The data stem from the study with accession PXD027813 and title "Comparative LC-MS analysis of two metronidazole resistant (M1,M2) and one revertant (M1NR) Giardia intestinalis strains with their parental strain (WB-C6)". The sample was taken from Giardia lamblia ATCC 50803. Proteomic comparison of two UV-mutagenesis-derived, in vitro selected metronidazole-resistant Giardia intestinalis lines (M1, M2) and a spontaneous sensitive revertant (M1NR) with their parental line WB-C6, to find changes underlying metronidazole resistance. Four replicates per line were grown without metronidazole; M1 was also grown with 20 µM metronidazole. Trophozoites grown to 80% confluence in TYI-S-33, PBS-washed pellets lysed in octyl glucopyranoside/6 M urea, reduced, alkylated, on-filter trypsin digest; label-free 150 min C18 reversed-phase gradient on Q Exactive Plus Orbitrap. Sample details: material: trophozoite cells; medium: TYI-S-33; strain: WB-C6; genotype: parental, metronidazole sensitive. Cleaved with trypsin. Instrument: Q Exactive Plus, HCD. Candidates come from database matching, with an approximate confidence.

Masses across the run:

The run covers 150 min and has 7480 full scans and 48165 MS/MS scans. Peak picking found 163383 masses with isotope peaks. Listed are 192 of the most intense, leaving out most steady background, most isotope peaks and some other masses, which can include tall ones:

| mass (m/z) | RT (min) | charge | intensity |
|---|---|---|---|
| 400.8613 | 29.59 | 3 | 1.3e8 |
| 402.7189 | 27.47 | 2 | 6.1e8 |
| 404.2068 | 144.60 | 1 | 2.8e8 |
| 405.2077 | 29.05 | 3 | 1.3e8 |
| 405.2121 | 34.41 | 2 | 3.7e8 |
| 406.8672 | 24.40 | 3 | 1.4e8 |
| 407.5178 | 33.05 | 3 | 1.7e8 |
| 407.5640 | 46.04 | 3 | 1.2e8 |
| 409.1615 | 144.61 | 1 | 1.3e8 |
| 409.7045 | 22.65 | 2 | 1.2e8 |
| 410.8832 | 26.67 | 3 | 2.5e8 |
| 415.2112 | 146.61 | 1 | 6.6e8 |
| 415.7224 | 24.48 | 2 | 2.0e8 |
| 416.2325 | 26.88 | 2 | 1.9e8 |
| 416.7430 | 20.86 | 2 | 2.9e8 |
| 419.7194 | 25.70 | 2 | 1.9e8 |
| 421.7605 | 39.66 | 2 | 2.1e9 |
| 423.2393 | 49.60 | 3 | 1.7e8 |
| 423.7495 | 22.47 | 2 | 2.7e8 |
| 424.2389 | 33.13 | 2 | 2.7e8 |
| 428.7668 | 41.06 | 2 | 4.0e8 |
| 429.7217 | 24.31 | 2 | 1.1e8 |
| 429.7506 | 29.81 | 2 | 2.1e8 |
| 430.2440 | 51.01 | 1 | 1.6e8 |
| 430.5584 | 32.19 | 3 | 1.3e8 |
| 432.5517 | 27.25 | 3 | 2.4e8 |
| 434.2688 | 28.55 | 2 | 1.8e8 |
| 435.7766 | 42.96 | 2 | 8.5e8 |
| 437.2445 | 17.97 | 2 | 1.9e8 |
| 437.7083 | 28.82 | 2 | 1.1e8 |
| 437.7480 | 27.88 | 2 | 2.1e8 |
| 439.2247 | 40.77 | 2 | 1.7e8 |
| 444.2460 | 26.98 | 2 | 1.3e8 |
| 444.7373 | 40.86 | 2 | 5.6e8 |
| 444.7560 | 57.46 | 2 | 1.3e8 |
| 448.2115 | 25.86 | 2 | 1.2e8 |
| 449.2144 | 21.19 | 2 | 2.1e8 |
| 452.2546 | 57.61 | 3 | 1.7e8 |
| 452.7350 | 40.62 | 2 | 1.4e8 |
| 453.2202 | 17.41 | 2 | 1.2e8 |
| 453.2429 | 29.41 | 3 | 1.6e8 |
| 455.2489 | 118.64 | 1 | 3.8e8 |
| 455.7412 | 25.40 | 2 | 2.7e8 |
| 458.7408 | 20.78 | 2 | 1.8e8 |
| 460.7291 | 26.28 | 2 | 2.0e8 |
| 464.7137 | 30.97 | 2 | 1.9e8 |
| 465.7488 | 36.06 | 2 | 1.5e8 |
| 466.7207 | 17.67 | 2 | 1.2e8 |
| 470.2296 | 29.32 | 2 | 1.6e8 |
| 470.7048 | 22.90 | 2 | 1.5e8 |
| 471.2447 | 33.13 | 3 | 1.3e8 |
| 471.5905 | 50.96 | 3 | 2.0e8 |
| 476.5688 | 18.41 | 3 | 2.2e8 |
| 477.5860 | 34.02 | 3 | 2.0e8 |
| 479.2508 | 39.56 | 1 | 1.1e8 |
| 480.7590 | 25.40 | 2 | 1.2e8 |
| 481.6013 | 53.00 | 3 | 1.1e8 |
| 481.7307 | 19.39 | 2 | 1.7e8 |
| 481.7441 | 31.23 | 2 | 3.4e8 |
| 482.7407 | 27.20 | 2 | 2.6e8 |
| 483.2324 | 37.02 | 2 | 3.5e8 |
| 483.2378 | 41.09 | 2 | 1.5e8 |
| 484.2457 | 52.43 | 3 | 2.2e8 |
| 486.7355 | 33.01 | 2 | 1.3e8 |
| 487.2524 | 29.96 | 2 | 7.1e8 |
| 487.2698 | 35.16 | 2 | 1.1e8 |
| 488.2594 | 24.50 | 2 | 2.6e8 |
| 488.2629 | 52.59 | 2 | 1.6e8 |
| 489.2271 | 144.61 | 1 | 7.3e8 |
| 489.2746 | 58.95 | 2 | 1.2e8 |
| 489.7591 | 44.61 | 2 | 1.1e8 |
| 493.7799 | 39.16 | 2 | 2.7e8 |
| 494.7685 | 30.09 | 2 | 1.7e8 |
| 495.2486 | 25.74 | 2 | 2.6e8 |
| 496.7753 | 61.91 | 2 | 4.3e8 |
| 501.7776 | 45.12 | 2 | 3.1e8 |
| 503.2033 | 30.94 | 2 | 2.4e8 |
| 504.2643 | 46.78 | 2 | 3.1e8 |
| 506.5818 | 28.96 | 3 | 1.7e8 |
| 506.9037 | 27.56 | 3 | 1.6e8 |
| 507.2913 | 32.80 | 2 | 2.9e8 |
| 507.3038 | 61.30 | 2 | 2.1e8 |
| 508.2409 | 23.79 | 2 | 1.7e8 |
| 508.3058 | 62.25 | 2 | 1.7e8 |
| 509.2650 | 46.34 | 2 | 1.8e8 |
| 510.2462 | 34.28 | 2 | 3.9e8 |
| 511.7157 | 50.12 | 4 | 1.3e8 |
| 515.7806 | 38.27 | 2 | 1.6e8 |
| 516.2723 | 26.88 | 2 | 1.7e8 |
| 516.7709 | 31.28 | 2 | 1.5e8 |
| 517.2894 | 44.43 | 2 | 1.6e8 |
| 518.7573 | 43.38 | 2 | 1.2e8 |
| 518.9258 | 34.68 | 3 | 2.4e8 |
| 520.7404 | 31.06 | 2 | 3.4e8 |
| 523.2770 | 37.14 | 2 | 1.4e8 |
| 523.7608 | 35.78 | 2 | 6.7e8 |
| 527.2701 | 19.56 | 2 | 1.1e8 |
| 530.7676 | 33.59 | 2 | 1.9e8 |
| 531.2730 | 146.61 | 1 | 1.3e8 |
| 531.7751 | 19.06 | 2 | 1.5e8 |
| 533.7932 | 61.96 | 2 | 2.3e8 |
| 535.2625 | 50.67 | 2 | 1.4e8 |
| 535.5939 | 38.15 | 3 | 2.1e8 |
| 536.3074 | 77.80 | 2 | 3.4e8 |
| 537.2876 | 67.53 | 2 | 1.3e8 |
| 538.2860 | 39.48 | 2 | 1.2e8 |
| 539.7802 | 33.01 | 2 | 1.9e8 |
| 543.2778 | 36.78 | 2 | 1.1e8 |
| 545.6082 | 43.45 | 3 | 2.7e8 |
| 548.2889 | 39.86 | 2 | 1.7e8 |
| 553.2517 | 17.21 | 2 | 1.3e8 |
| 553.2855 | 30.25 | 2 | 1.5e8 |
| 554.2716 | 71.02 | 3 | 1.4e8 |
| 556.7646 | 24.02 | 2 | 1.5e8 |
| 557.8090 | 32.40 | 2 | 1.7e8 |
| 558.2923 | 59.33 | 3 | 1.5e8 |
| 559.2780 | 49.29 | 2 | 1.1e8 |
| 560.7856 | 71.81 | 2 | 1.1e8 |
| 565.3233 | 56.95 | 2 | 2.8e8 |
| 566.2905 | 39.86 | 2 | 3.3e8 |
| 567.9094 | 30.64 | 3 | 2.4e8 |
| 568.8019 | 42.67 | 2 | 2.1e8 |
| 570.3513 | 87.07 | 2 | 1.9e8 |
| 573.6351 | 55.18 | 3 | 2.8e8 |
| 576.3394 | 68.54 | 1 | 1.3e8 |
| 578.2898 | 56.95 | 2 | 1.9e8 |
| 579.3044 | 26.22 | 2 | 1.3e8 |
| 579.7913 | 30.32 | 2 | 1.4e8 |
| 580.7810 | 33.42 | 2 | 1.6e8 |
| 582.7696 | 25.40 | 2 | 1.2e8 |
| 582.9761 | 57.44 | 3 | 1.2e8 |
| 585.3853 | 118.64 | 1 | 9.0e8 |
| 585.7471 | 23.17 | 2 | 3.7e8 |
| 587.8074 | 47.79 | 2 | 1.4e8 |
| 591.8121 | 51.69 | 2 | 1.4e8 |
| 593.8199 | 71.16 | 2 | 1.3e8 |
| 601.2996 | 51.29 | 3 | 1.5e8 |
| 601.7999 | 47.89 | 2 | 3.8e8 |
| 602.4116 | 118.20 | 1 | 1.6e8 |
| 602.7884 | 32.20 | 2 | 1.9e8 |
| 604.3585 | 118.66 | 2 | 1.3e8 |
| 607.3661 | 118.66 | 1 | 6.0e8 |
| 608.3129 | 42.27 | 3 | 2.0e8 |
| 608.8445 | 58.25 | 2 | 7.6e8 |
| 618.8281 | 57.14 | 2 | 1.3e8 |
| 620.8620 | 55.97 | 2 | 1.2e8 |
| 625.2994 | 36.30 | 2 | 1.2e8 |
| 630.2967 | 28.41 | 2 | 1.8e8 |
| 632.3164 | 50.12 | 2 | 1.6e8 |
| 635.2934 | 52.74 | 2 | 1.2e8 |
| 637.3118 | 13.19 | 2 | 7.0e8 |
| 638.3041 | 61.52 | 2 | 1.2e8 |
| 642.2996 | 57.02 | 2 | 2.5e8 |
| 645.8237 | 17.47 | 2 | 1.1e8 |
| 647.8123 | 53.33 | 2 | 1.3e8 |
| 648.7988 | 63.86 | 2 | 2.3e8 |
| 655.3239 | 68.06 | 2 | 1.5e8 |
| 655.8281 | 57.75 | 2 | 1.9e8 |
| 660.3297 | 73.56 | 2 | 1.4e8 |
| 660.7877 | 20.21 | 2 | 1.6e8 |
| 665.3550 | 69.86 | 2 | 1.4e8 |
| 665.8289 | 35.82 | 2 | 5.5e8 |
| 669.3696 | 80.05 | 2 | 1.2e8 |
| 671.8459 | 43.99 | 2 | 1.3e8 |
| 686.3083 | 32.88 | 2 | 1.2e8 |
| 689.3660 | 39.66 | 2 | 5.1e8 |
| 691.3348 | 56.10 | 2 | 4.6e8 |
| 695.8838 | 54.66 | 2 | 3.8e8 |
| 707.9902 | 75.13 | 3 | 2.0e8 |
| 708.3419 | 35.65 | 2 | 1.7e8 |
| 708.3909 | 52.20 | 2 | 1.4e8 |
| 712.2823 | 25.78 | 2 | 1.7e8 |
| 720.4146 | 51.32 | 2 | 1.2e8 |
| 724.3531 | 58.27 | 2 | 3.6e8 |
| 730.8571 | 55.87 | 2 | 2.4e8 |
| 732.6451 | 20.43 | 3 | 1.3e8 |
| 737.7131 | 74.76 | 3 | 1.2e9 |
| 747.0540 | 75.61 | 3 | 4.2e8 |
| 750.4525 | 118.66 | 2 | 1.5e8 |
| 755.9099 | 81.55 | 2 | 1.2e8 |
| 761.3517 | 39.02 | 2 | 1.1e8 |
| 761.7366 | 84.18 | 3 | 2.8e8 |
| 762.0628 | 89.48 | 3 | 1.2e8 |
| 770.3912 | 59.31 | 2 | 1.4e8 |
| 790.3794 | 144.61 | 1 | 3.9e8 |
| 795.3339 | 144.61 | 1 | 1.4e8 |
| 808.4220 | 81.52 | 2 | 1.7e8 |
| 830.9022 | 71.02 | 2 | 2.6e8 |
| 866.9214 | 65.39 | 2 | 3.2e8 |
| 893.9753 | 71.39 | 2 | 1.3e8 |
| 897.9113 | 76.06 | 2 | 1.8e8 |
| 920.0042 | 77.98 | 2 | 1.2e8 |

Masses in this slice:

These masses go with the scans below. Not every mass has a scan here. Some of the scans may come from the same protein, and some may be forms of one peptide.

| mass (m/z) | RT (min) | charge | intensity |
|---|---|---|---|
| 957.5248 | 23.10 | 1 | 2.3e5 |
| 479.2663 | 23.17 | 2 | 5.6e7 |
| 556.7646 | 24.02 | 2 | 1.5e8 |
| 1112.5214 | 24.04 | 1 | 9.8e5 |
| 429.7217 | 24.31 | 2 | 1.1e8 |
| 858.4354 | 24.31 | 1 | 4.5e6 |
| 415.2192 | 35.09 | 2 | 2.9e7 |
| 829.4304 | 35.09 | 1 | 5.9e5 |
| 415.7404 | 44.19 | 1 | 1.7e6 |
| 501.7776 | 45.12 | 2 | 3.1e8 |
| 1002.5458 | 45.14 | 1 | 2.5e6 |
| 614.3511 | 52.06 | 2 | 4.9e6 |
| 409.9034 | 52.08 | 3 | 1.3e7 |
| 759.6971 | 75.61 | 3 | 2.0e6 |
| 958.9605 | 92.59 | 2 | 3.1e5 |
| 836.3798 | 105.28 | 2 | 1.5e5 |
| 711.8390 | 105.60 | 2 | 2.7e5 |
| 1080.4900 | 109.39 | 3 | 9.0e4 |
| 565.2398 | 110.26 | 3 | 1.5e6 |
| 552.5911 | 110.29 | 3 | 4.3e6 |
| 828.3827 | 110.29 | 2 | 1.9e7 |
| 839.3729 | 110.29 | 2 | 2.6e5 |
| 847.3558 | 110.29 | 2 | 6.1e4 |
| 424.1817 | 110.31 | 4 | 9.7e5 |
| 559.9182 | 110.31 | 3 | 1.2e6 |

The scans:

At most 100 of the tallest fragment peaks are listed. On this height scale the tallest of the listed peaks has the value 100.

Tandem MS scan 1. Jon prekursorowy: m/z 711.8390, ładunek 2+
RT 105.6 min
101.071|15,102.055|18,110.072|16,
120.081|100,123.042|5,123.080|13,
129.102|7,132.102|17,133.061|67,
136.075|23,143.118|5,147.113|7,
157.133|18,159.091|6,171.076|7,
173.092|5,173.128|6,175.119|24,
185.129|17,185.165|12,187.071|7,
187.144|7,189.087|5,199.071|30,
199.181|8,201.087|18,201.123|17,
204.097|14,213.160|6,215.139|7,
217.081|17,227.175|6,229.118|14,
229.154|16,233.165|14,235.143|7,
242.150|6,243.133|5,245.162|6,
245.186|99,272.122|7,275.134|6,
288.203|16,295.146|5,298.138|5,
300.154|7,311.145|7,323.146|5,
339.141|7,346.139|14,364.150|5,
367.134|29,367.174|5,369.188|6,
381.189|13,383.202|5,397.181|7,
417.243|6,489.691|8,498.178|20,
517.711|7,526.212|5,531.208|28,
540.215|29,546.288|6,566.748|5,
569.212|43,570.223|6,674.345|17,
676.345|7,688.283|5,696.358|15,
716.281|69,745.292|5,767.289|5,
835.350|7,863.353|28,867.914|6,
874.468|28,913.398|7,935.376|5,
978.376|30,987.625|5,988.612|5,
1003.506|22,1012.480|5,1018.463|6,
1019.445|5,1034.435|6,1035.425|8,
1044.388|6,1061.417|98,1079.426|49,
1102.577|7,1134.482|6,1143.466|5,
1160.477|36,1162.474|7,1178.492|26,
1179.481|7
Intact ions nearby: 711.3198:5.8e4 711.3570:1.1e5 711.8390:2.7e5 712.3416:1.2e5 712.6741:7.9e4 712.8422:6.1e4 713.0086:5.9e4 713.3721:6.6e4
Peak assignments:
- immonium H, 110.072
- immonium F, 120.081
- y(1), 132.102
- int(TV-CO), 173.128
- int(VI-CO), 185.165
- int(DT-CO), 189.087
- int(DT-H2O), 199.071
- int(TV), 201.123
- int(VI), 213.160
- int(DT), 217.081
- y(2)-H2O, 227.175
- y(2), 245.186
- int(FF), 295.146
- a(3), 339.141
- int(FDT-H2O), 346.139
- int(FDT), 364.150
- b(3), 367.134
- b(8) 2+, 489.691
- b(4), 498.178
- b(9)-H2O 2+, 531.208
- b(9) 2+, 540.215
- b(5), 569.212
- a(6), 688.283
- b(6), 716.281
- a(7), 835.350
- b(7), 863.353
- b(8), 978.376
- b(9)-H2O, 1061.417
- b(9), 1079.426
- b(10)-H2O, 1160.477
- b(10), 1178.492
Top candidate: NDHMAFFDTVIL, probability 0.99
Source protein: Giardin subunit alpha-1 (P17063)

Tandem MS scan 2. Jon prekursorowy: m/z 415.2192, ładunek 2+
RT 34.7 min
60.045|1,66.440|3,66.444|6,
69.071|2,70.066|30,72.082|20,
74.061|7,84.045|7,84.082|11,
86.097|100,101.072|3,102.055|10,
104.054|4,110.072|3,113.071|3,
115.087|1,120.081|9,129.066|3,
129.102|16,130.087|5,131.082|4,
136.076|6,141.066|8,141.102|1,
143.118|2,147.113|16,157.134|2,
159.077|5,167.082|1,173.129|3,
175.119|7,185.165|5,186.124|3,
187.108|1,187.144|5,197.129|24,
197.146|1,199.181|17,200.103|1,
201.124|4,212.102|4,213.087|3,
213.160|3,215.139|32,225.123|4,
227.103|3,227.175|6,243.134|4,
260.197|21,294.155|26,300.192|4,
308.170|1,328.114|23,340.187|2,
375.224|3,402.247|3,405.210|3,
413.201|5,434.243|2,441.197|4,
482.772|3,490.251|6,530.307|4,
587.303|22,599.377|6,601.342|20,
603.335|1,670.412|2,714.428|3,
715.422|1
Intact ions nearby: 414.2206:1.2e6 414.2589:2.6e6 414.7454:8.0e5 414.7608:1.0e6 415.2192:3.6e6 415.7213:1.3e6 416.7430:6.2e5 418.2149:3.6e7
Peak assignments:
- immonium P, 70.066
- immonium E-H2O, 84.045
- immonium K-NH3, 84.082
- immonium L/I, 86.097
- a(1), 102.055
- y(1)-H2O, 129.102
- y(1)-NH3, 130.087
- y(1), 147.113
- int(PD), 213.087
- a(2), 215.139
- b(2)-H2O, 225.123
- b(2), 243.134
- y(2), 260.197
- y(5) 2+, 294.155
- int(PDD), 328.114
- b(3), 340.187
- y(3), 375.224
- int(LPDD), 441.197
- y(4), 490.251
- y(5), 587.303
Top candidate: ELPDDIK, probability 0.99
Source protein: Giardin subunit alpha-1 (P17063)
Probable co-eluting peptide: ILAQLNR/2 at m/z 414.26, with y(1) 175.119, b(2) 227.175, y(3) 402.247, y(4) 530.307, y(5) 601.342, y(6) 714.428

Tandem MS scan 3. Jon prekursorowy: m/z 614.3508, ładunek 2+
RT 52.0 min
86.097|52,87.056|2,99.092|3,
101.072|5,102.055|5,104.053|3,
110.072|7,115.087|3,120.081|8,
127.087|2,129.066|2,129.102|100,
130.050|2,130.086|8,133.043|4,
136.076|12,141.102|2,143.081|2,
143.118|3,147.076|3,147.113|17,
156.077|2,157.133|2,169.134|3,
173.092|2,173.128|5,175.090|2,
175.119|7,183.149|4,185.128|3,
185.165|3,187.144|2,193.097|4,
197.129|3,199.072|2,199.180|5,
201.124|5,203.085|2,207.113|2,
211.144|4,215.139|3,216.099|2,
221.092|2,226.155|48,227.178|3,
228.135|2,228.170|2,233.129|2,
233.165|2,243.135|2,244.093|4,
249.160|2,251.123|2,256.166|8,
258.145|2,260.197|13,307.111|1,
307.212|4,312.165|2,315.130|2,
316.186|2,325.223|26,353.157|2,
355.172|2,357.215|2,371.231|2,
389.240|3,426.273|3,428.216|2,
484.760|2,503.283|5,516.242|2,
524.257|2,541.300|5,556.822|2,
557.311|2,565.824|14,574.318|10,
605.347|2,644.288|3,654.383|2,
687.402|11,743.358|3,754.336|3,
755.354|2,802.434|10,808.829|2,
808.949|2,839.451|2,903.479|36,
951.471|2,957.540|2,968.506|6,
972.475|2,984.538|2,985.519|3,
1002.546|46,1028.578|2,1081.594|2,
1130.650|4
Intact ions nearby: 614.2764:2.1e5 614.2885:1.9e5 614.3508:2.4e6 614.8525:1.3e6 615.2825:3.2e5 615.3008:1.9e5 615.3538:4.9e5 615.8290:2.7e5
Peak assignments:
- immonium L/I, 86.097
- immonium N, 87.056
- immonium E, 102.055
- y(1)-H2O, 129.102
- y(1)-NH3, 130.086
- y(1), 147.113
- int(IA-CO), 157.133
- int(VT-CO), 173.128
- int(IA), 185.128
- int(VT), 201.124
- int(EL-CO), 215.139
- int(NE-CO), 216.099
- b(2), 226.155
- int(KV), 228.170
- int(EL), 243.135
- int(NE), 244.093
- y(2), 260.197
- b(3)-H2O, 307.212
- int(ANE), 315.130
- b(3), 325.223
- y(3)-H2O, 371.231
- y(3), 389.240
- b(4), 426.273
- int(IANE), 428.216
- b(9) 2+, 484.760
- y(4), 503.283
- b(5), 541.300
- y(10)-H2O 2+, 556.822
- y(10)-NH3 2+, 557.311
- y(10) 2+, 565.824
- y(5), 574.318
- parent-H2O 2+, 605.347
- b(6), 654.383
- y(6), 687.402
- y(7), 802.434
- y(8), 903.479
- b(9)-NH3, 951.471
- b(9), 968.506
- y(9)-H2O, 984.538
- y(9)-NH3, 985.519
- y(9), 1002.546
- b(10), 1081.594
- y(10), 1130.650
Top candidate: PKVTDIANELK, probability 0.99
Source protein: Giardin subunit alpha-1 (P17063)

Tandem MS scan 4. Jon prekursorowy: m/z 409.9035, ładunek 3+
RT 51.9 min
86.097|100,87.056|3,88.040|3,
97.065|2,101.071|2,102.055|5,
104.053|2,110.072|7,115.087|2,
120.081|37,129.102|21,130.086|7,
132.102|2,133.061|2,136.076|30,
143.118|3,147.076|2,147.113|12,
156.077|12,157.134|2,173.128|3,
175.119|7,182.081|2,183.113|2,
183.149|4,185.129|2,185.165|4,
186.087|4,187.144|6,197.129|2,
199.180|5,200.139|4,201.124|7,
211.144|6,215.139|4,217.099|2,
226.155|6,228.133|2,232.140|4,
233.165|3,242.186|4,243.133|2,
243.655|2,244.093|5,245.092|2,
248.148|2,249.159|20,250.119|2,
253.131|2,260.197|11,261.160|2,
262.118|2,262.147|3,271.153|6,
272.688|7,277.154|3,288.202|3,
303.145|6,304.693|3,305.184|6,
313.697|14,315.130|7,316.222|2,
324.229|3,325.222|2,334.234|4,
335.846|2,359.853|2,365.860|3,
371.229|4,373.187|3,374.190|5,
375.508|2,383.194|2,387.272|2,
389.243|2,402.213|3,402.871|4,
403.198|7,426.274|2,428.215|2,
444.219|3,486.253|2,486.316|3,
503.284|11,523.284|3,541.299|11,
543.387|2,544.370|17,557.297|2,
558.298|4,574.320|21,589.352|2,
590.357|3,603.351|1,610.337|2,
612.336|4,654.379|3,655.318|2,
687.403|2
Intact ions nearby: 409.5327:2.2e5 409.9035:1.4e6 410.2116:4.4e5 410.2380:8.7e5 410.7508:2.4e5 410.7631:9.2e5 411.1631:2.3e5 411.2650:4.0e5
The same neutral mass as scan 3, in a different charge state and at about the same time. The peaks in common include scan 3's b(5), b(6), y(1), y(2), y(3), y(4), y(5) and y(6).
Peak assignments:
- immonium L/I, 86.097
- immonium N, 87.056
- immonium D, 88.040
- immonium E, 102.055
- y(1)-H2O, 129.102
- y(1)-NH3, 130.086
- y(1), 147.113
- b(2), 226.155
- y(2)-H2O, 242.186
- y(2), 260.197
- b(5)-H2O 2+, 262.147
- b(5) 2+, 271.153
- int(ANE), 315.130
- b(3), 325.222
- y(3)-H2O, 371.229
- y(3), 389.243
- b(4), 426.274
- int(IANE), 428.215
- y(4)-NH3, 486.253
- y(4), 503.284
- b(5)-H2O, 523.284
- b(5), 541.299
- y(5)-NH3, 557.297
- y(5), 574.320
- b(6), 654.379
- y(6), 687.403
Top candidate: PKVTDIANELK, probability 0.99
Source protein: Giardin subunit alpha-1 (P17063)

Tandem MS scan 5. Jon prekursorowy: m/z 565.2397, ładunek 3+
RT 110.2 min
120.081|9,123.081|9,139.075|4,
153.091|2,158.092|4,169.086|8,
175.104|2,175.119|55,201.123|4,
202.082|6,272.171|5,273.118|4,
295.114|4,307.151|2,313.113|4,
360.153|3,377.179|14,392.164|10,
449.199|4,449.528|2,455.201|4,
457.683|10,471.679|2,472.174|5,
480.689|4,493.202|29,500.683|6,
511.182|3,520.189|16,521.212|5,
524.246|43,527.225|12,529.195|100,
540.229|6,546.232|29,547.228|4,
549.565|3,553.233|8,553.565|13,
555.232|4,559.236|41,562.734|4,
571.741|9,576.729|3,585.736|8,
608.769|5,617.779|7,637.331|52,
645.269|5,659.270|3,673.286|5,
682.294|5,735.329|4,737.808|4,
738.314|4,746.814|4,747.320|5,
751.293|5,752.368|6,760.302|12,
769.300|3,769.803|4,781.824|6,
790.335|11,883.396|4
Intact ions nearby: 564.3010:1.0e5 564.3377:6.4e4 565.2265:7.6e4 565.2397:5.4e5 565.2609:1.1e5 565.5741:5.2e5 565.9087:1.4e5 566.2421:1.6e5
Peak assignments:
- immonium F, 120.081
- y(1)-NH3, 158.092
- y(1), 175.119
- int(SL), 201.123
- b(3), 202.082
- y(2)-NH3, 273.118
- b(4)-H2O, 313.113
- y(3)-NH3, 360.153
- y(3), 377.179
- y(4), 524.246
- y(13) 3+, 527.225
- y(14) 3+, 546.232
- parent-H2O 3+, 559.236
- y(5), 637.331
- y(11)-H2O 2+, 673.286
- y(11) 2+, 682.294
- y(6)-NH3, 735.329
- y(12)-H2O 2+, 737.808
- y(12)-NH3 2+, 738.314
- y(12) 2+, 746.814
- y(12) 2+ M+1, 747.320
- y(6), 752.368
- y(13)-NH3 2+, 781.824
- y(13) 2+, 790.335
- y(7), 883.396
Top candidate: GGSEESLLMDLFSDR with a calcium ion in place of two protons (+37.947 Da); the site is not settled, probability 0.90
Source protein: Giardin subunit alpha-1 (P17063)

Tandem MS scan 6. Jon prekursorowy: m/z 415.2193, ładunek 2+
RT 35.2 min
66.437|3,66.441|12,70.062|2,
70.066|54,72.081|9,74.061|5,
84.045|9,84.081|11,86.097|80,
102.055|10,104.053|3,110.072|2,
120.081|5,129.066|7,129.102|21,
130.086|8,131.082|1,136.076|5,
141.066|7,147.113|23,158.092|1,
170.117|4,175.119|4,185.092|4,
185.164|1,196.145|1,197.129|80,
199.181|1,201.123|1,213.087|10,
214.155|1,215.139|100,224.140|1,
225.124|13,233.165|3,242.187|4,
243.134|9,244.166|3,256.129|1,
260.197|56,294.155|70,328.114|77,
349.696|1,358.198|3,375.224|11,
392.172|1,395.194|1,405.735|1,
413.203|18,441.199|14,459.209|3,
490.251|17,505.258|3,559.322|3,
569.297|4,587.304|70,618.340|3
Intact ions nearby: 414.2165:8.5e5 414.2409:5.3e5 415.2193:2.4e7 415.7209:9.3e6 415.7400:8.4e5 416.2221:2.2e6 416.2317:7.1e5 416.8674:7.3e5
Same precursor as scan 2. Shared peaks include that scan's b(2), y(1), y(2), y(3), y(4), y(5) and y(5) 2+.
Peak assignments:
- immonium P, 70.066
- immonium E-H2O, 84.045
- immonium K-NH3, 84.081
- immonium L/I, 86.097
- a(1), 102.055
- y(1)-H2O, 129.102
- y(1)-NH3, 130.086
- y(1), 147.113
- int(PD-CO), 185.092
- int(PD), 213.087
- a(2), 215.139
- b(2)-H2O, 225.124
- y(2)-H2O, 242.187
- b(2), 243.134
- y(2), 260.197
- y(5) 2+, 294.155
- int(PDD), 328.114
- y(3)-NH3, 358.198
- y(3), 375.224
- int(LPDD), 441.199
- y(4), 490.251
- y(5)-H2O, 569.297
- y(5), 587.304
Top candidate: ELPDDIK, probability 0.99
Source protein: Giardin subunit alpha-1 (P17063)

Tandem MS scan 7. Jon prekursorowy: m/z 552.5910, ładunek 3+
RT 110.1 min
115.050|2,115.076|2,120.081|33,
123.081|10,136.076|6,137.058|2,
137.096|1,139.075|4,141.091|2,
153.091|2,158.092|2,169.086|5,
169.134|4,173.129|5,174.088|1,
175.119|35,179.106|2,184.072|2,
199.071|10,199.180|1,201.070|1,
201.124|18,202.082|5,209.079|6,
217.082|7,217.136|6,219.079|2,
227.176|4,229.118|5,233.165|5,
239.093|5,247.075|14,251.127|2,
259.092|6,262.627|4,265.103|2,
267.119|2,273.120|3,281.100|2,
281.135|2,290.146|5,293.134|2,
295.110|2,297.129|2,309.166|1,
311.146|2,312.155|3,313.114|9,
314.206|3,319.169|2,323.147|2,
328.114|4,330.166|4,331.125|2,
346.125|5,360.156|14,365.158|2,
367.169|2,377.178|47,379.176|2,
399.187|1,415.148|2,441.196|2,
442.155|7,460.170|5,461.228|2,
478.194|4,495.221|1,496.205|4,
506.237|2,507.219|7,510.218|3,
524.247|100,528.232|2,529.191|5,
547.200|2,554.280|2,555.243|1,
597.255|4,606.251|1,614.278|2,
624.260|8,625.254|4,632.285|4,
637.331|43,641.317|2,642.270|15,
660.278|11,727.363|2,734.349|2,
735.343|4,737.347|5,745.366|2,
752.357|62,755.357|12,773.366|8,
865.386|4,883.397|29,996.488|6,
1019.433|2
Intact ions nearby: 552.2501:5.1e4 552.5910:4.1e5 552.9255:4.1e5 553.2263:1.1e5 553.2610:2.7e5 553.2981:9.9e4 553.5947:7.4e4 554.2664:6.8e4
Against scan 5, the neutral mass is about 37.95 Da lighter. The peaks in common include that scan's b(3), y(1), y(3), y(4), y(5), y(6) and y(7).
Peak assignments:
- b(2), 115.050
- immonium F, 120.081
- y(1)-NH3, 158.092
- int(SL-CO), 173.129
- a(3), 174.088
- y(1), 175.119
- b(3)-H2O, 184.072
- int(SE-H2O), 199.071
- int(LL-CO), 199.180
- int(SL), 201.124
- b(3), 202.082
- int(SE), 217.082
- int(MD-CO), 219.079
- int(LL), 227.176
- int(DL), 229.118
- int(MD), 247.075
- int(EE), 259.092
- y(4) 2+, 262.627
- y(2)-NH3, 273.120
- y(2), 290.146
- int(ESL-H2O), 312.155
- b(4)-H2O, 313.114
- int(SLL), 314.206
- y(5) 2+, 319.169
- int(SEE-H2O), 328.114
- int(ESL), 330.166
- b(4), 331.125
- int(SEE), 346.125
- int(LMD), 360.156
- y(3), 377.178
- b(5)-H2O, 442.155
- b(5), 460.170
- y(4)-H2O, 506.237
- y(4)-NH3, 507.219
- y(4), 524.247
- b(6)-H2O, 529.191
- b(6), 547.200
- a(7), 632.285
- y(5), 637.331
- b(7)-H2O, 642.270
- b(7), 660.278
- y(6)-H2O, 734.349
- y(6), 752.357
- b(8)-H2O, 755.357
- b(8), 773.366
- y(7)-H2O, 865.386
- y(7), 883.397
- y(8), 996.488
- b(10), 1019.433
Top candidate: GGSEESLLMDLFSDR, probability 0.99
Source protein: Giardin subunit alpha-1 (P17063)

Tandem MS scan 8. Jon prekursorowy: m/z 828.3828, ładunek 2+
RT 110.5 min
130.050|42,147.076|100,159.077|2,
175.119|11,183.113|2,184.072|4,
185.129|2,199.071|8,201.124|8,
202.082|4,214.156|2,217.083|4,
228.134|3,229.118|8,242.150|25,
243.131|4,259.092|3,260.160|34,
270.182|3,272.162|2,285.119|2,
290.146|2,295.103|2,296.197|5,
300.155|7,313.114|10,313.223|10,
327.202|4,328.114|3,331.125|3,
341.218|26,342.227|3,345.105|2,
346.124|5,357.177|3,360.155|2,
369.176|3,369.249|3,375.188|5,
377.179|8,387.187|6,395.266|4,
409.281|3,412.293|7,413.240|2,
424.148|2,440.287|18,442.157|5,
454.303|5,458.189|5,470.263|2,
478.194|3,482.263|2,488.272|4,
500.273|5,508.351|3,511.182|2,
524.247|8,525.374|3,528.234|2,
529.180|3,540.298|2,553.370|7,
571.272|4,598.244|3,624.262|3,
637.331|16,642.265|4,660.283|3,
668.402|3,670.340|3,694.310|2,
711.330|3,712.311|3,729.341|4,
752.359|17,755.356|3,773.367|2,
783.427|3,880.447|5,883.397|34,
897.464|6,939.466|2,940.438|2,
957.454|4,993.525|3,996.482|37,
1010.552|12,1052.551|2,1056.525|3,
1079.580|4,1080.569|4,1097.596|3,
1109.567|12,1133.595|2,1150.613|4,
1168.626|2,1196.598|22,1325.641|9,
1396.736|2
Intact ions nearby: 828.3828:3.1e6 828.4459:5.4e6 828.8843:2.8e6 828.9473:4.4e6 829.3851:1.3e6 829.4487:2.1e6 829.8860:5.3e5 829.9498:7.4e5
The same neutral mass as scan 7, in a different charge state and at about the same time. Recurring here: scan 7's y(1), y(2), y(3), y(4), y(5), y(6), y(7) and y(8).
Peak assignments:
- y(1), 175.119
- b(3)-H2O, 184.072
- b(3), 202.082
- y(2), 290.146
- b(4)-H2O, 313.114
- int(SEE-H2O), 328.114
- b(4), 331.125
- int(SEE), 346.124
- y(3)-NH3, 360.155
- y(3), 377.179
- b(5)-H2O, 442.157
- y(4), 524.247
- y(5), 637.331
- b(7), 660.283
- y(6), 752.359
- b(8)-H2O, 755.356
- b(8), 773.367
- y(7), 883.397
- y(8), 996.482
- y(9), 1109.567
- y(10), 1196.598
- y(11), 1325.641
Top candidate: GGSEESLLMDLFSDR, probability 0.99
Source protein: Giardin subunit alpha-1 (P17063)
Probable co-eluting peptide: AGIVVLDDNLSALDLQ/2 at m/z 828.45, with y(1) 147.076, b(3) 242.150, y(2) 260.160, b(4) 341.218, y(3) 375.188, b(5) 440.287, y(4) 488.272, b(6) 553.370, b(7) 668.402, b(8) 783.427, b(9) 897.464, b(10) 1010.552, b(12) 1168.626, b(14) 1396.736

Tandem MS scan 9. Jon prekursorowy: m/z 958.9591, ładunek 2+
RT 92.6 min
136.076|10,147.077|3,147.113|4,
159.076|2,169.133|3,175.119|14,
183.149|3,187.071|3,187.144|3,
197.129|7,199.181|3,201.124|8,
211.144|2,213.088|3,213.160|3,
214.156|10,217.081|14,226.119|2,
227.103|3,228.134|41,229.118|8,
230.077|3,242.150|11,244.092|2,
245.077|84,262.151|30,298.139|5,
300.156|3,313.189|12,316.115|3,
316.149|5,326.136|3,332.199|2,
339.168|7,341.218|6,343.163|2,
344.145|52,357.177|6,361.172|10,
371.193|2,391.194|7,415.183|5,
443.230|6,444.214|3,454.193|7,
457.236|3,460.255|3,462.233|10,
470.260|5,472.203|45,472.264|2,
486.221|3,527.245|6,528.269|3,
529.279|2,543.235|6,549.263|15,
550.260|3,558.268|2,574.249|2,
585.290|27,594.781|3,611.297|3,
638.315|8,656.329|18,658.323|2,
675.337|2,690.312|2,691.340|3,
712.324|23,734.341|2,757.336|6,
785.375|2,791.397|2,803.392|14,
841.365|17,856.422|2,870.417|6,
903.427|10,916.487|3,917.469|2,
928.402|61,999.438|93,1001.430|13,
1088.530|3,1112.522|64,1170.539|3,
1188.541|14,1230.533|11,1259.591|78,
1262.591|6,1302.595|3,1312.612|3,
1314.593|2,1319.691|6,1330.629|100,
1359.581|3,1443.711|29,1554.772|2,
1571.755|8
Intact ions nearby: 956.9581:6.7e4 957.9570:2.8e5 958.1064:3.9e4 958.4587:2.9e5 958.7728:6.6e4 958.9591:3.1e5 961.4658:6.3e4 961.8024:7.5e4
Peak assignments:
- immonium Y, 136.076
- int(AS), 159.076
- y(1), 175.119
- int(EV-CO), 201.124
- int(QI-CO), 214.156
- a(2), 217.081
- int(VQ), 228.134
- int(EV), 229.118
- int(QI), 242.150
- b(2), 245.077
- y(2), 262.151
- int(QIA), 313.189
- a(3), 316.149
- b(3)-H2O, 326.136
- int(IAF), 332.199
- int(EVQ-H2O), 339.168
- int(VQI), 341.218
- b(3), 344.145
- int(EVQ), 357.177
- y(3), 391.194
- b(4)-H2O, 454.193
- int(QIAF), 460.255
- y(4), 462.233
- int(EVQI), 470.260
- b(4), 472.203
- y(5), 549.263
- b(5), 585.290
- b(6)-H2O, 638.315
- b(6), 656.329
- y(6), 712.324
- b(7), 803.392
- y(7), 841.365
- y(8), 928.402
- y(9), 999.438
- y(10), 1112.522
- y(11), 1259.591
- y(12)-H2O, 1312.612
- y(12), 1330.629
- y(13), 1443.711
Top candidate: DEVQIAFIASEYSAESR selected as M+2, probability 0.99
Source protein: Giardin subunit alpha-1 (P17063)

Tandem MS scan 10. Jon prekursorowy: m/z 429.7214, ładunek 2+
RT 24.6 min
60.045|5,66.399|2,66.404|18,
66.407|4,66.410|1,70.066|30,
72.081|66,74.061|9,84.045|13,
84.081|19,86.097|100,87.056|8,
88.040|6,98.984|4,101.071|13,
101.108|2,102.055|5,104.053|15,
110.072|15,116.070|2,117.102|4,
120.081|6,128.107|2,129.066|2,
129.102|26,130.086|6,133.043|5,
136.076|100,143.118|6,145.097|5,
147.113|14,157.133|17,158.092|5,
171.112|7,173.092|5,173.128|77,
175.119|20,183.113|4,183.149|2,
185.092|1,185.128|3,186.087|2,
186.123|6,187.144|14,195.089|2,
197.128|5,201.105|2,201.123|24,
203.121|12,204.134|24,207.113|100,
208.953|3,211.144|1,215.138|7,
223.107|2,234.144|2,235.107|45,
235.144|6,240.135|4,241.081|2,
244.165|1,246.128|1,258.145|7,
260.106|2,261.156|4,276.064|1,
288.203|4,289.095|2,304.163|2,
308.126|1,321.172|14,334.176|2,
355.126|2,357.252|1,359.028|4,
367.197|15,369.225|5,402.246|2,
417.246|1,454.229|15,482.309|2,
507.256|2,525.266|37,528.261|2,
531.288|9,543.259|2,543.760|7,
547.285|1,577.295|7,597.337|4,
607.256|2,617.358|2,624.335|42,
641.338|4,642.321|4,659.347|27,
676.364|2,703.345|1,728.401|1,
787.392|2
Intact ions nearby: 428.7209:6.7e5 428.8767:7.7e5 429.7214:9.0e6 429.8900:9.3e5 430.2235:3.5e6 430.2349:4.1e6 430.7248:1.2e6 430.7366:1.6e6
Peak assignments:
- immonium S, 60.045
- immonium V, 72.081
- immonium K-NH3, 84.081
- immonium K, 101.108
- y(1)-H2O, 129.102
- y(1)-NH3, 130.086
- immonium Y, 136.076
- int(VA-CO), 143.118
- y(1), 147.113
- int(VA), 171.112
- y(2)-H2O, 186.123
- y(2), 204.134
- a(2), 207.113
- b(2), 235.107
- int(VAS-H2O), 240.135
- int(VAS), 258.145
- int(SYG), 308.126
- b(3), 334.176
- y(3), 367.197
- y(4), 454.229
- y(5)-H2O, 507.256
- y(5), 525.266
- y(6), 624.335
- y(7), 787.392
Top candidate: AYVASYGK, probability 0.99
Source protein: Giardin subunit alpha-1 (P17063)

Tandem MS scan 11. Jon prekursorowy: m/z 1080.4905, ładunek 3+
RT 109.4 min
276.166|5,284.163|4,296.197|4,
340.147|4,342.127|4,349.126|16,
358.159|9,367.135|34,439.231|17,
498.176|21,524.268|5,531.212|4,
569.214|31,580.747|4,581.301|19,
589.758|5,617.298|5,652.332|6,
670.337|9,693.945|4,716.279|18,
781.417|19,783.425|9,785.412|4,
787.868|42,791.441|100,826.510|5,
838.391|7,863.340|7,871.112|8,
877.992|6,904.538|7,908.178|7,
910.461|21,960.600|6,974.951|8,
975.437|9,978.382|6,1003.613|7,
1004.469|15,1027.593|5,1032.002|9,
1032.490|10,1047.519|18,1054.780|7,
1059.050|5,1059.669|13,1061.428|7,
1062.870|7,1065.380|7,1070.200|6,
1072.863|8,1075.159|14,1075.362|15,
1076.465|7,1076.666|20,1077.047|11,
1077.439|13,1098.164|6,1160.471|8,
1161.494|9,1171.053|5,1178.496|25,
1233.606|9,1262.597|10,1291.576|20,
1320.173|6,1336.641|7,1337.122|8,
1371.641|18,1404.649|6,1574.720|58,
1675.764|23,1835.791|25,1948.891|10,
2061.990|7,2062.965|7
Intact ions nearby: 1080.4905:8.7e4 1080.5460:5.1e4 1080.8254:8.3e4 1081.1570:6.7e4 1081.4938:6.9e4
Relative to scan 1, this peptide measures about 1816.79 Da heavier. The peaks in common include scan 1's b(3), b(4), b(5), b(6), b(7), b(8) and b(10). Moved by the same mass: scan 1's y(1) to 1948.891 (y(16) here), y(2) to 2061.990 (y(17) here).
Peak assignments:
- y(2), 276.166
- int(PED), 342.127
- b(3)-H2O, 349.126
- b(3), 367.135
- y(3), 439.231
- b(4), 498.176
- y(9) 2+, 524.268
- b(9)-H2O 2+, 531.212
- b(5), 569.214
- b(10)-H2O 2+, 580.747
- y(5), 581.301
- b(10) 2+, 589.758
- y(10) 2+, 617.298
- b(6), 716.279
- y(7), 781.417
- y(13) 2+, 787.868
- y(14) 2+, 838.391
- b(7), 863.340
- y(8), 910.461
- y(16) 2+, 974.951
- b(8), 978.382
- y(9), 1047.519
- b(9)-H2O, 1061.428
- b(10)-H2O, 1160.471
- b(10), 1178.496
- y(10), 1233.606
- y(21) 2+, 1262.597
- b(11), 1291.576
- y(23) 2+, 1371.641
- b(12), 1404.649
- y(13), 1574.720
- y(14), 1675.764
- y(15), 1835.791
- y(16), 1948.891
- y(17), 2061.990
Top candidate: NDHMAFFDTVILC[+57.0215]TPEDWHETVAAYTR, probability 0.99
Source protein: Giardin subunit alpha-1 (P17063)

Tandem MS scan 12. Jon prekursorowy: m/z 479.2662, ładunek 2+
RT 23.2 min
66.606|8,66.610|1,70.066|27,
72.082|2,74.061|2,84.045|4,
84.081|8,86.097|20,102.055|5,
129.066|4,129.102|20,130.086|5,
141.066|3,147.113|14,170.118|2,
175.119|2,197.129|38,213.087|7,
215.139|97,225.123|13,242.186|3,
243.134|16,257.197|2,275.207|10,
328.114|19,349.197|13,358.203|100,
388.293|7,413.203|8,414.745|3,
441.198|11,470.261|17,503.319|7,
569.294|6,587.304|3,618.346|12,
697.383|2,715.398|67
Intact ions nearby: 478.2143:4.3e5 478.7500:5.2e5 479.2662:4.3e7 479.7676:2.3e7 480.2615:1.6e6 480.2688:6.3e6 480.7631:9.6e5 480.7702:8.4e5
Relative to scan 6, this peptide measures about 128.09 Da heavier. Recurring here: that scan's b(2) and y(1). Moved by the same mass, divided by the ion's charge: that scan's y(2) to 388.293 (y(3) here), y(3) to 503.319 (y(4) here), y(4) to 618.346 (y(5) here), y(5) to 715.398 (y(6) here), y(5) 2+ to 358.203 (y(6) 2+ here).
Peak assignments:
- immonium P, 70.066
- immonium E-H2O, 84.045
- immonium K-NH3, 84.081
- immonium L/I, 86.097
- a(1), 102.055
- y(1)-H2O, 129.102
- y(1)-NH3, 130.086
- y(1), 147.113
- int(PD), 213.087
- a(2), 215.139
- b(2)-H2O, 225.123
- int(IK), 242.186
- b(2), 243.134
- y(2)-H2O, 257.197
- y(2), 275.207
- int(PDD), 328.114
- y(6)-H2O 2+, 349.197
- y(6) 2+, 358.203
- y(3), 388.293
- y(7) 2+, 414.745
- int(LPDD), 441.198
- parent-H2O 2+, 470.261
- y(4), 503.319
- int(PDDIK), 569.294
- y(5), 618.346
- y(6)-H2O, 697.383
- y(6), 715.398
Top candidate: ELPDDIKK, probability 0.99
Source protein: Giardin subunit alpha-1 (P17063)

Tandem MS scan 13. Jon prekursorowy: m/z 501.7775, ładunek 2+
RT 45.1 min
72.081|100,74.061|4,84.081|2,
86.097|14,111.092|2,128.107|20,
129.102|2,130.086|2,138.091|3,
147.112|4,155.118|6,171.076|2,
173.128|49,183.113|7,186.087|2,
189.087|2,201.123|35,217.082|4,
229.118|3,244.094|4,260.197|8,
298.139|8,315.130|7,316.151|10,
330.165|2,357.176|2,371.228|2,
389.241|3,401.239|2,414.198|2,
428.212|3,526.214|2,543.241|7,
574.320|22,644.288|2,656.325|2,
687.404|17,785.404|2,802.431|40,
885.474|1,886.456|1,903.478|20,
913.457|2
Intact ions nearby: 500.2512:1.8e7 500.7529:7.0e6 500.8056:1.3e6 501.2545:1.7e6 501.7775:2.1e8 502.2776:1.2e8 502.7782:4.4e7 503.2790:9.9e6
Compared with scan 3, this peptide measures about 225.15 Da lighter. Shared peaks include that scan's y(1), y(2), y(3), y(5), y(6), y(7) and y(8). Shifted by that mass: that scan's b(4) to 201.123 (b(2) here), b(5) to 316.151 (b(3) here).
Peak assignments:
- immonium V, 72.081
- immonium T, 74.061
- immonium K-NH3, 84.081
- immonium L/I, 86.097
- y(1)-H2O, 129.102
- y(1)-NH3, 130.086
- y(1), 147.112
- a(2), 173.128
- b(2)-H2O, 183.113
- int(AN), 186.087
- int(TD-CO), 189.087
- b(2), 201.123
- int(TD), 217.082
- int(DI), 229.118
- int(NE), 244.094
- y(2), 260.197
- b(3)-H2O, 298.139
- int(ANE), 315.130
- b(3), 316.151
- int(TDI), 330.165
- int(NEL), 357.176
- y(3)-H2O, 371.228
- y(3), 389.241
- int(DIAN), 414.198
- int(IANE), 428.212
- y(5), 574.320
- y(6), 687.404
- y(7)-NH3, 785.404
- y(7), 802.431
- y(8)-H2O, 885.474
- y(8)-NH3, 886.456
- y(8), 903.478
Top candidate: VTDIANELK, probability 0.99
Source protein: Giardin subunit alpha-1 (P17063)

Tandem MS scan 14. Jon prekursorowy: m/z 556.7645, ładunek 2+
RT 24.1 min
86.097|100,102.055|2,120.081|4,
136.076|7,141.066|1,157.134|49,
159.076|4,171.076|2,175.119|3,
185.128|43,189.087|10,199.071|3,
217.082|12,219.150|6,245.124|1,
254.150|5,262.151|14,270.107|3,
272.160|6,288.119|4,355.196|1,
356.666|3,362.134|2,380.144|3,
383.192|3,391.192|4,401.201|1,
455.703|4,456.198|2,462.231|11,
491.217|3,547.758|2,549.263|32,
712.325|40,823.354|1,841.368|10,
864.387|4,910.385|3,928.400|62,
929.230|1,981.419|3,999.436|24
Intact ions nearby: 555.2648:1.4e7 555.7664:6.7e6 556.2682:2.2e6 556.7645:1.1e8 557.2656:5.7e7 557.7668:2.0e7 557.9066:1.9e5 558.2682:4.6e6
Peak assignments:
- immonium L/I, 86.097
- immonium E, 102.055
- immonium Y, 136.076
- int(AS-H2O), 141.066
- a(2), 157.134
- int(AS), 159.076
- y(1), 175.119
- b(2), 185.128
- int(SE-CO), 189.087
- int(SE-H2O), 199.071
- int(SE), 217.082
- y(2)-NH3, 245.124
- b(3)-H2O, 254.150
- y(2), 262.151
- int(ASE-H2O), 270.107
- b(3), 272.160
- int(ASE), 288.119
- y(6) 2+, 356.666
- int(SEY-H2O), 362.134
- int(SEY), 380.144
- b(4)-H2O, 383.192
- y(3), 391.192
- b(4), 401.201
- y(8)-H2O 2+, 455.703
- y(4), 462.231
- y(9)-H2O 2+, 491.217
- parent-H2O 2+, 547.758
- y(5), 549.263
- y(6), 712.325
- y(7)-H2O, 823.354
- y(7), 841.368
- y(8)-H2O, 910.385
- y(8), 928.400
- y(9)-H2O, 981.419
- y(9), 999.436
Top candidate: IASEYSAESR, probability 0.99
Source protein: Giardin subunit alpha-1 (P17063)

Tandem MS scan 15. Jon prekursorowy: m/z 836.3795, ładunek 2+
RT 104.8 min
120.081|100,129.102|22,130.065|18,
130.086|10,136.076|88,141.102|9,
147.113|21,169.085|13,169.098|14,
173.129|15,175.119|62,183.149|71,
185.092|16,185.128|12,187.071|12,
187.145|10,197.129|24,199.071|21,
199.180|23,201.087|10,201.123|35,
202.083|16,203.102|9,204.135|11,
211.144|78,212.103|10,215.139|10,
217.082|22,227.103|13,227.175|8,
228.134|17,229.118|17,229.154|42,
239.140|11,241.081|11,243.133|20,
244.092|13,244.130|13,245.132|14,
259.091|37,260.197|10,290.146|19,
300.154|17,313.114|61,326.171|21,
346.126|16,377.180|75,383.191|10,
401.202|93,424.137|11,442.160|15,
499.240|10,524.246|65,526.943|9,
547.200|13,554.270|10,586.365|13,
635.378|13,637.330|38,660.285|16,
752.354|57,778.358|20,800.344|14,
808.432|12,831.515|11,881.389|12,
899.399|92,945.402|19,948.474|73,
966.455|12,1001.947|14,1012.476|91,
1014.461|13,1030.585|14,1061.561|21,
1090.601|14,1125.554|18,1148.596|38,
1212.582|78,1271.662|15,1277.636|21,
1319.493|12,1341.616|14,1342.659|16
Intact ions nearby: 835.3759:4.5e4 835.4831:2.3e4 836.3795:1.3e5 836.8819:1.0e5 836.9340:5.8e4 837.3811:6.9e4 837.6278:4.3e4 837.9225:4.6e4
Against scan 7, this peptide measures about 15.99 Da heavier. Shared peaks include scan 7's b(6), b(7), y(1), y(2), y(3), y(4), y(5) and y(6). Moved by the same mass: scan 7's y(7) to 899.399, y(8) to 1012.476.
Peak assignments:
- immonium F, 120.081
- y(1), 175.119
- b(3), 202.083
- y(2), 290.146
- b(4)-H2O, 313.114
- int(SEE), 346.126
- y(3), 377.180
- b(5)-H2O, 442.160
- y(4), 524.246
- b(6), 547.200
- y(9)-H2O 2+, 554.270
- y(5), 637.330
- b(7), 660.285
- y(6), 752.354
- y(7)-H2O, 881.389
- y(7), 899.399
- y(8)-CH4SO, 948.474
- y(8), 1012.476
- y(9)-CH4SO, 1061.561
- y(9), 1125.554
- y(10)-CH4SO, 1148.596
- y(10), 1212.582
- y(11)-CH4SO, 1277.636
- y(11), 1341.616
Top candidate: GGSEESLLM[+15.9949]DLFSDR, probability 0.99
Source protein: Giardin subunit alpha-1 (P17063)

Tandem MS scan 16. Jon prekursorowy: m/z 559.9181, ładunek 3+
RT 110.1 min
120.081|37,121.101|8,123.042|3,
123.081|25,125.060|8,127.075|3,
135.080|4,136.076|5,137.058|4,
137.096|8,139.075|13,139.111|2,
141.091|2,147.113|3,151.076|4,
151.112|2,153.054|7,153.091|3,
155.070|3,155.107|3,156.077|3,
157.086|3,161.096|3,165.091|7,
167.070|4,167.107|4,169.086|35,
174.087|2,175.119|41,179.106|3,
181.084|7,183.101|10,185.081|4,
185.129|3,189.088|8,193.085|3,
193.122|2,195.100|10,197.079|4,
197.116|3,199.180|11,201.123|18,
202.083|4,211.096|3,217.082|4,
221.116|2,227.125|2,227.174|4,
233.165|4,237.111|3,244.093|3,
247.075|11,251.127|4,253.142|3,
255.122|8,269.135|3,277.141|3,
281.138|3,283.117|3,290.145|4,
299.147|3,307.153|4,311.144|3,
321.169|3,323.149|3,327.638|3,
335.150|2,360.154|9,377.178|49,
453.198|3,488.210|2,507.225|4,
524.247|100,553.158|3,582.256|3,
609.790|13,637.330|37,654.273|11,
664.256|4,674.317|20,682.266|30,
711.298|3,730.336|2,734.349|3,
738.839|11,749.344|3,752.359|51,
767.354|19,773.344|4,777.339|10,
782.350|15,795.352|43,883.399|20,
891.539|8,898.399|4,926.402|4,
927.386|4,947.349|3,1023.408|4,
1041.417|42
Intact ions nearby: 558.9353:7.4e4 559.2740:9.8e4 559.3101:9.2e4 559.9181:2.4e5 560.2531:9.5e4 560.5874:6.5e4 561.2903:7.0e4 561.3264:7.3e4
Relative to scan 7, this peptide measures about 21.98 Da heavier. Shared peaks include that scan's b(3), y(1), y(2), y(3), y(4), y(5), y(6) and y(7). Shifted by that mass: scan 7's b(7) to 682.266, b(8) to 795.352, b(10) to 1041.417.
Peak assignments:
- immonium F, 120.081
- a(3), 174.087
- y(1), 175.119
- int(SE-CO), 189.088
- int(LL-CO), 199.180
- int(SL), 201.123
- b(3), 202.083
- int(SE), 217.082
- int(LL), 227.174
- int(MD), 247.075
- y(2), 290.145
- y(3)-NH3, 360.154
- y(3), 377.178
- y(4)-NH3, 507.225
- y(4), 524.247
- y(5), 637.330
- a(7), 654.273
- b(7)-H2O, 664.256
- y(11) 2+, 674.317
- b(7), 682.266
- y(6)-H2O, 734.349
- y(12) 2+, 738.839
- y(6), 752.359
- a(8), 767.354
- y(13)-H2O 2+, 773.344
- b(8)-H2O, 777.339
- y(13) 2+, 782.350
- b(8), 795.352
- y(7), 883.399
- a(9), 898.399
- b(9), 926.402
- b(10)-H2O, 1023.408
- b(10), 1041.417
Top candidate: GGSEESLLMDLFSDR with a sodium ion in place of a proton (+21.982 Da); the site is not settled, probability 0.90
Source protein: Giardin subunit alpha-1 (P17063)

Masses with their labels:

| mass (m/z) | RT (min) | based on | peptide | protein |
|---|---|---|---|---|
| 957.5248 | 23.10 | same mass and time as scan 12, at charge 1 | ELPDDIKK | Giardin subunit alpha-1 (P17063) |
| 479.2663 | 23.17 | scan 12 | ELPDDIKK | Giardin subunit alpha-1 (P17063) |
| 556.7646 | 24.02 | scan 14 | IASEYSAESR | Giardin subunit alpha-1 (P17063) |
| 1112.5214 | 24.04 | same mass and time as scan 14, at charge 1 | IASEYSAESR | Giardin subunit alpha-1 (P17063) |
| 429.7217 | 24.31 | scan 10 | AYVASYGK | Giardin subunit alpha-1 (P17063) |
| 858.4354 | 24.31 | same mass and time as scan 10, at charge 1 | AYVASYGK | Giardin subunit alpha-1 (P17063) |
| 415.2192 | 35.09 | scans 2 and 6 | ELPDDIK | Giardin subunit alpha-1 (P17063) |
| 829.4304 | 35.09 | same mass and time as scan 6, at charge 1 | ELPDDIK | Giardin subunit alpha-1 (P17063) |
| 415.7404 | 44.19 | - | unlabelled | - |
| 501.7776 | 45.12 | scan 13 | VTDIANELK | Giardin subunit alpha-1 (P17063) |
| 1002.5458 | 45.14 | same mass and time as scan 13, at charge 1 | VTDIANELK | Giardin subunit alpha-1 (P17063) |
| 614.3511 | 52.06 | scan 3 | PKVTDIANELK | Giardin subunit alpha-1 (P17063) |
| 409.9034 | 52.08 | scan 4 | PKVTDIANELK | Giardin subunit alpha-1 (P17063) |
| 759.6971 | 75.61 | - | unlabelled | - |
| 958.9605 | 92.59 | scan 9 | DEVQIAFIASEYSAESR selected as M+2 | Giardin subunit alpha-1 (P17063) |
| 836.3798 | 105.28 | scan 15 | GGSEESLLM[+15.9949]DLFSDR | Giardin subunit alpha-1 (P17063) |
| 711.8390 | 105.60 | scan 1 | NDHMAFFDTVIL | Giardin subunit alpha-1 (P17063) |
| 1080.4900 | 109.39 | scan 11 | NDHMAFFDTVILC[+57.0215]TPEDWHETVAAYTR | Giardin subunit alpha-1 (P17063) |
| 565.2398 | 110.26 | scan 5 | GGSEESLLMDLFSDR and a calcium ion in place of two protons (+37.947 Da), position not fixed by the fragments | Giardin subunit alpha-1 (P17063) |
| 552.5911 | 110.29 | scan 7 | GGSEESLLMDLFSDR | Giardin subunit alpha-1 (P17063) |
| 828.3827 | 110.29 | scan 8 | GGSEESLLMDLFSDR | Giardin subunit alpha-1 (P17063) |
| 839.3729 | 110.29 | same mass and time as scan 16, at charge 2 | GGSEESLLMDLFSDR plus a sodium ion in place of a proton (+21.982 Da), site not determined | Giardin subunit alpha-1 (P17063) |
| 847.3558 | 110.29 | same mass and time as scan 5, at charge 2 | GGSEESLLMDLFSDR with a calcium ion in place of two protons (+37.947 Da) (unlocalised) | Giardin subunit alpha-1 (P17063) |
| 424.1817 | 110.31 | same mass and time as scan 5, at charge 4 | GGSEESLLMDLFSDR, carrying a calcium ion in place of two protons (+37.947 Da) at an undetermined site | Giardin subunit alpha-1 (P17063) |
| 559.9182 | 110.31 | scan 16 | GGSEESLLMDLFSDR plus a sodium ion in place of a proton (+21.982 Da), site not determined | Giardin subunit alpha-1 (P17063) |

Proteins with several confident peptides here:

- Scans 1, 2, 3, 4, 5, 6, 7, 8, 9, 10, 11, 12, 13, 14, 15 and 16: 10 peptides of Giardin subunit alpha-1 (P17063). These scans cover residues 2-12, 19-35, 41-56, 60-74 and 90-116 of its 295 residues.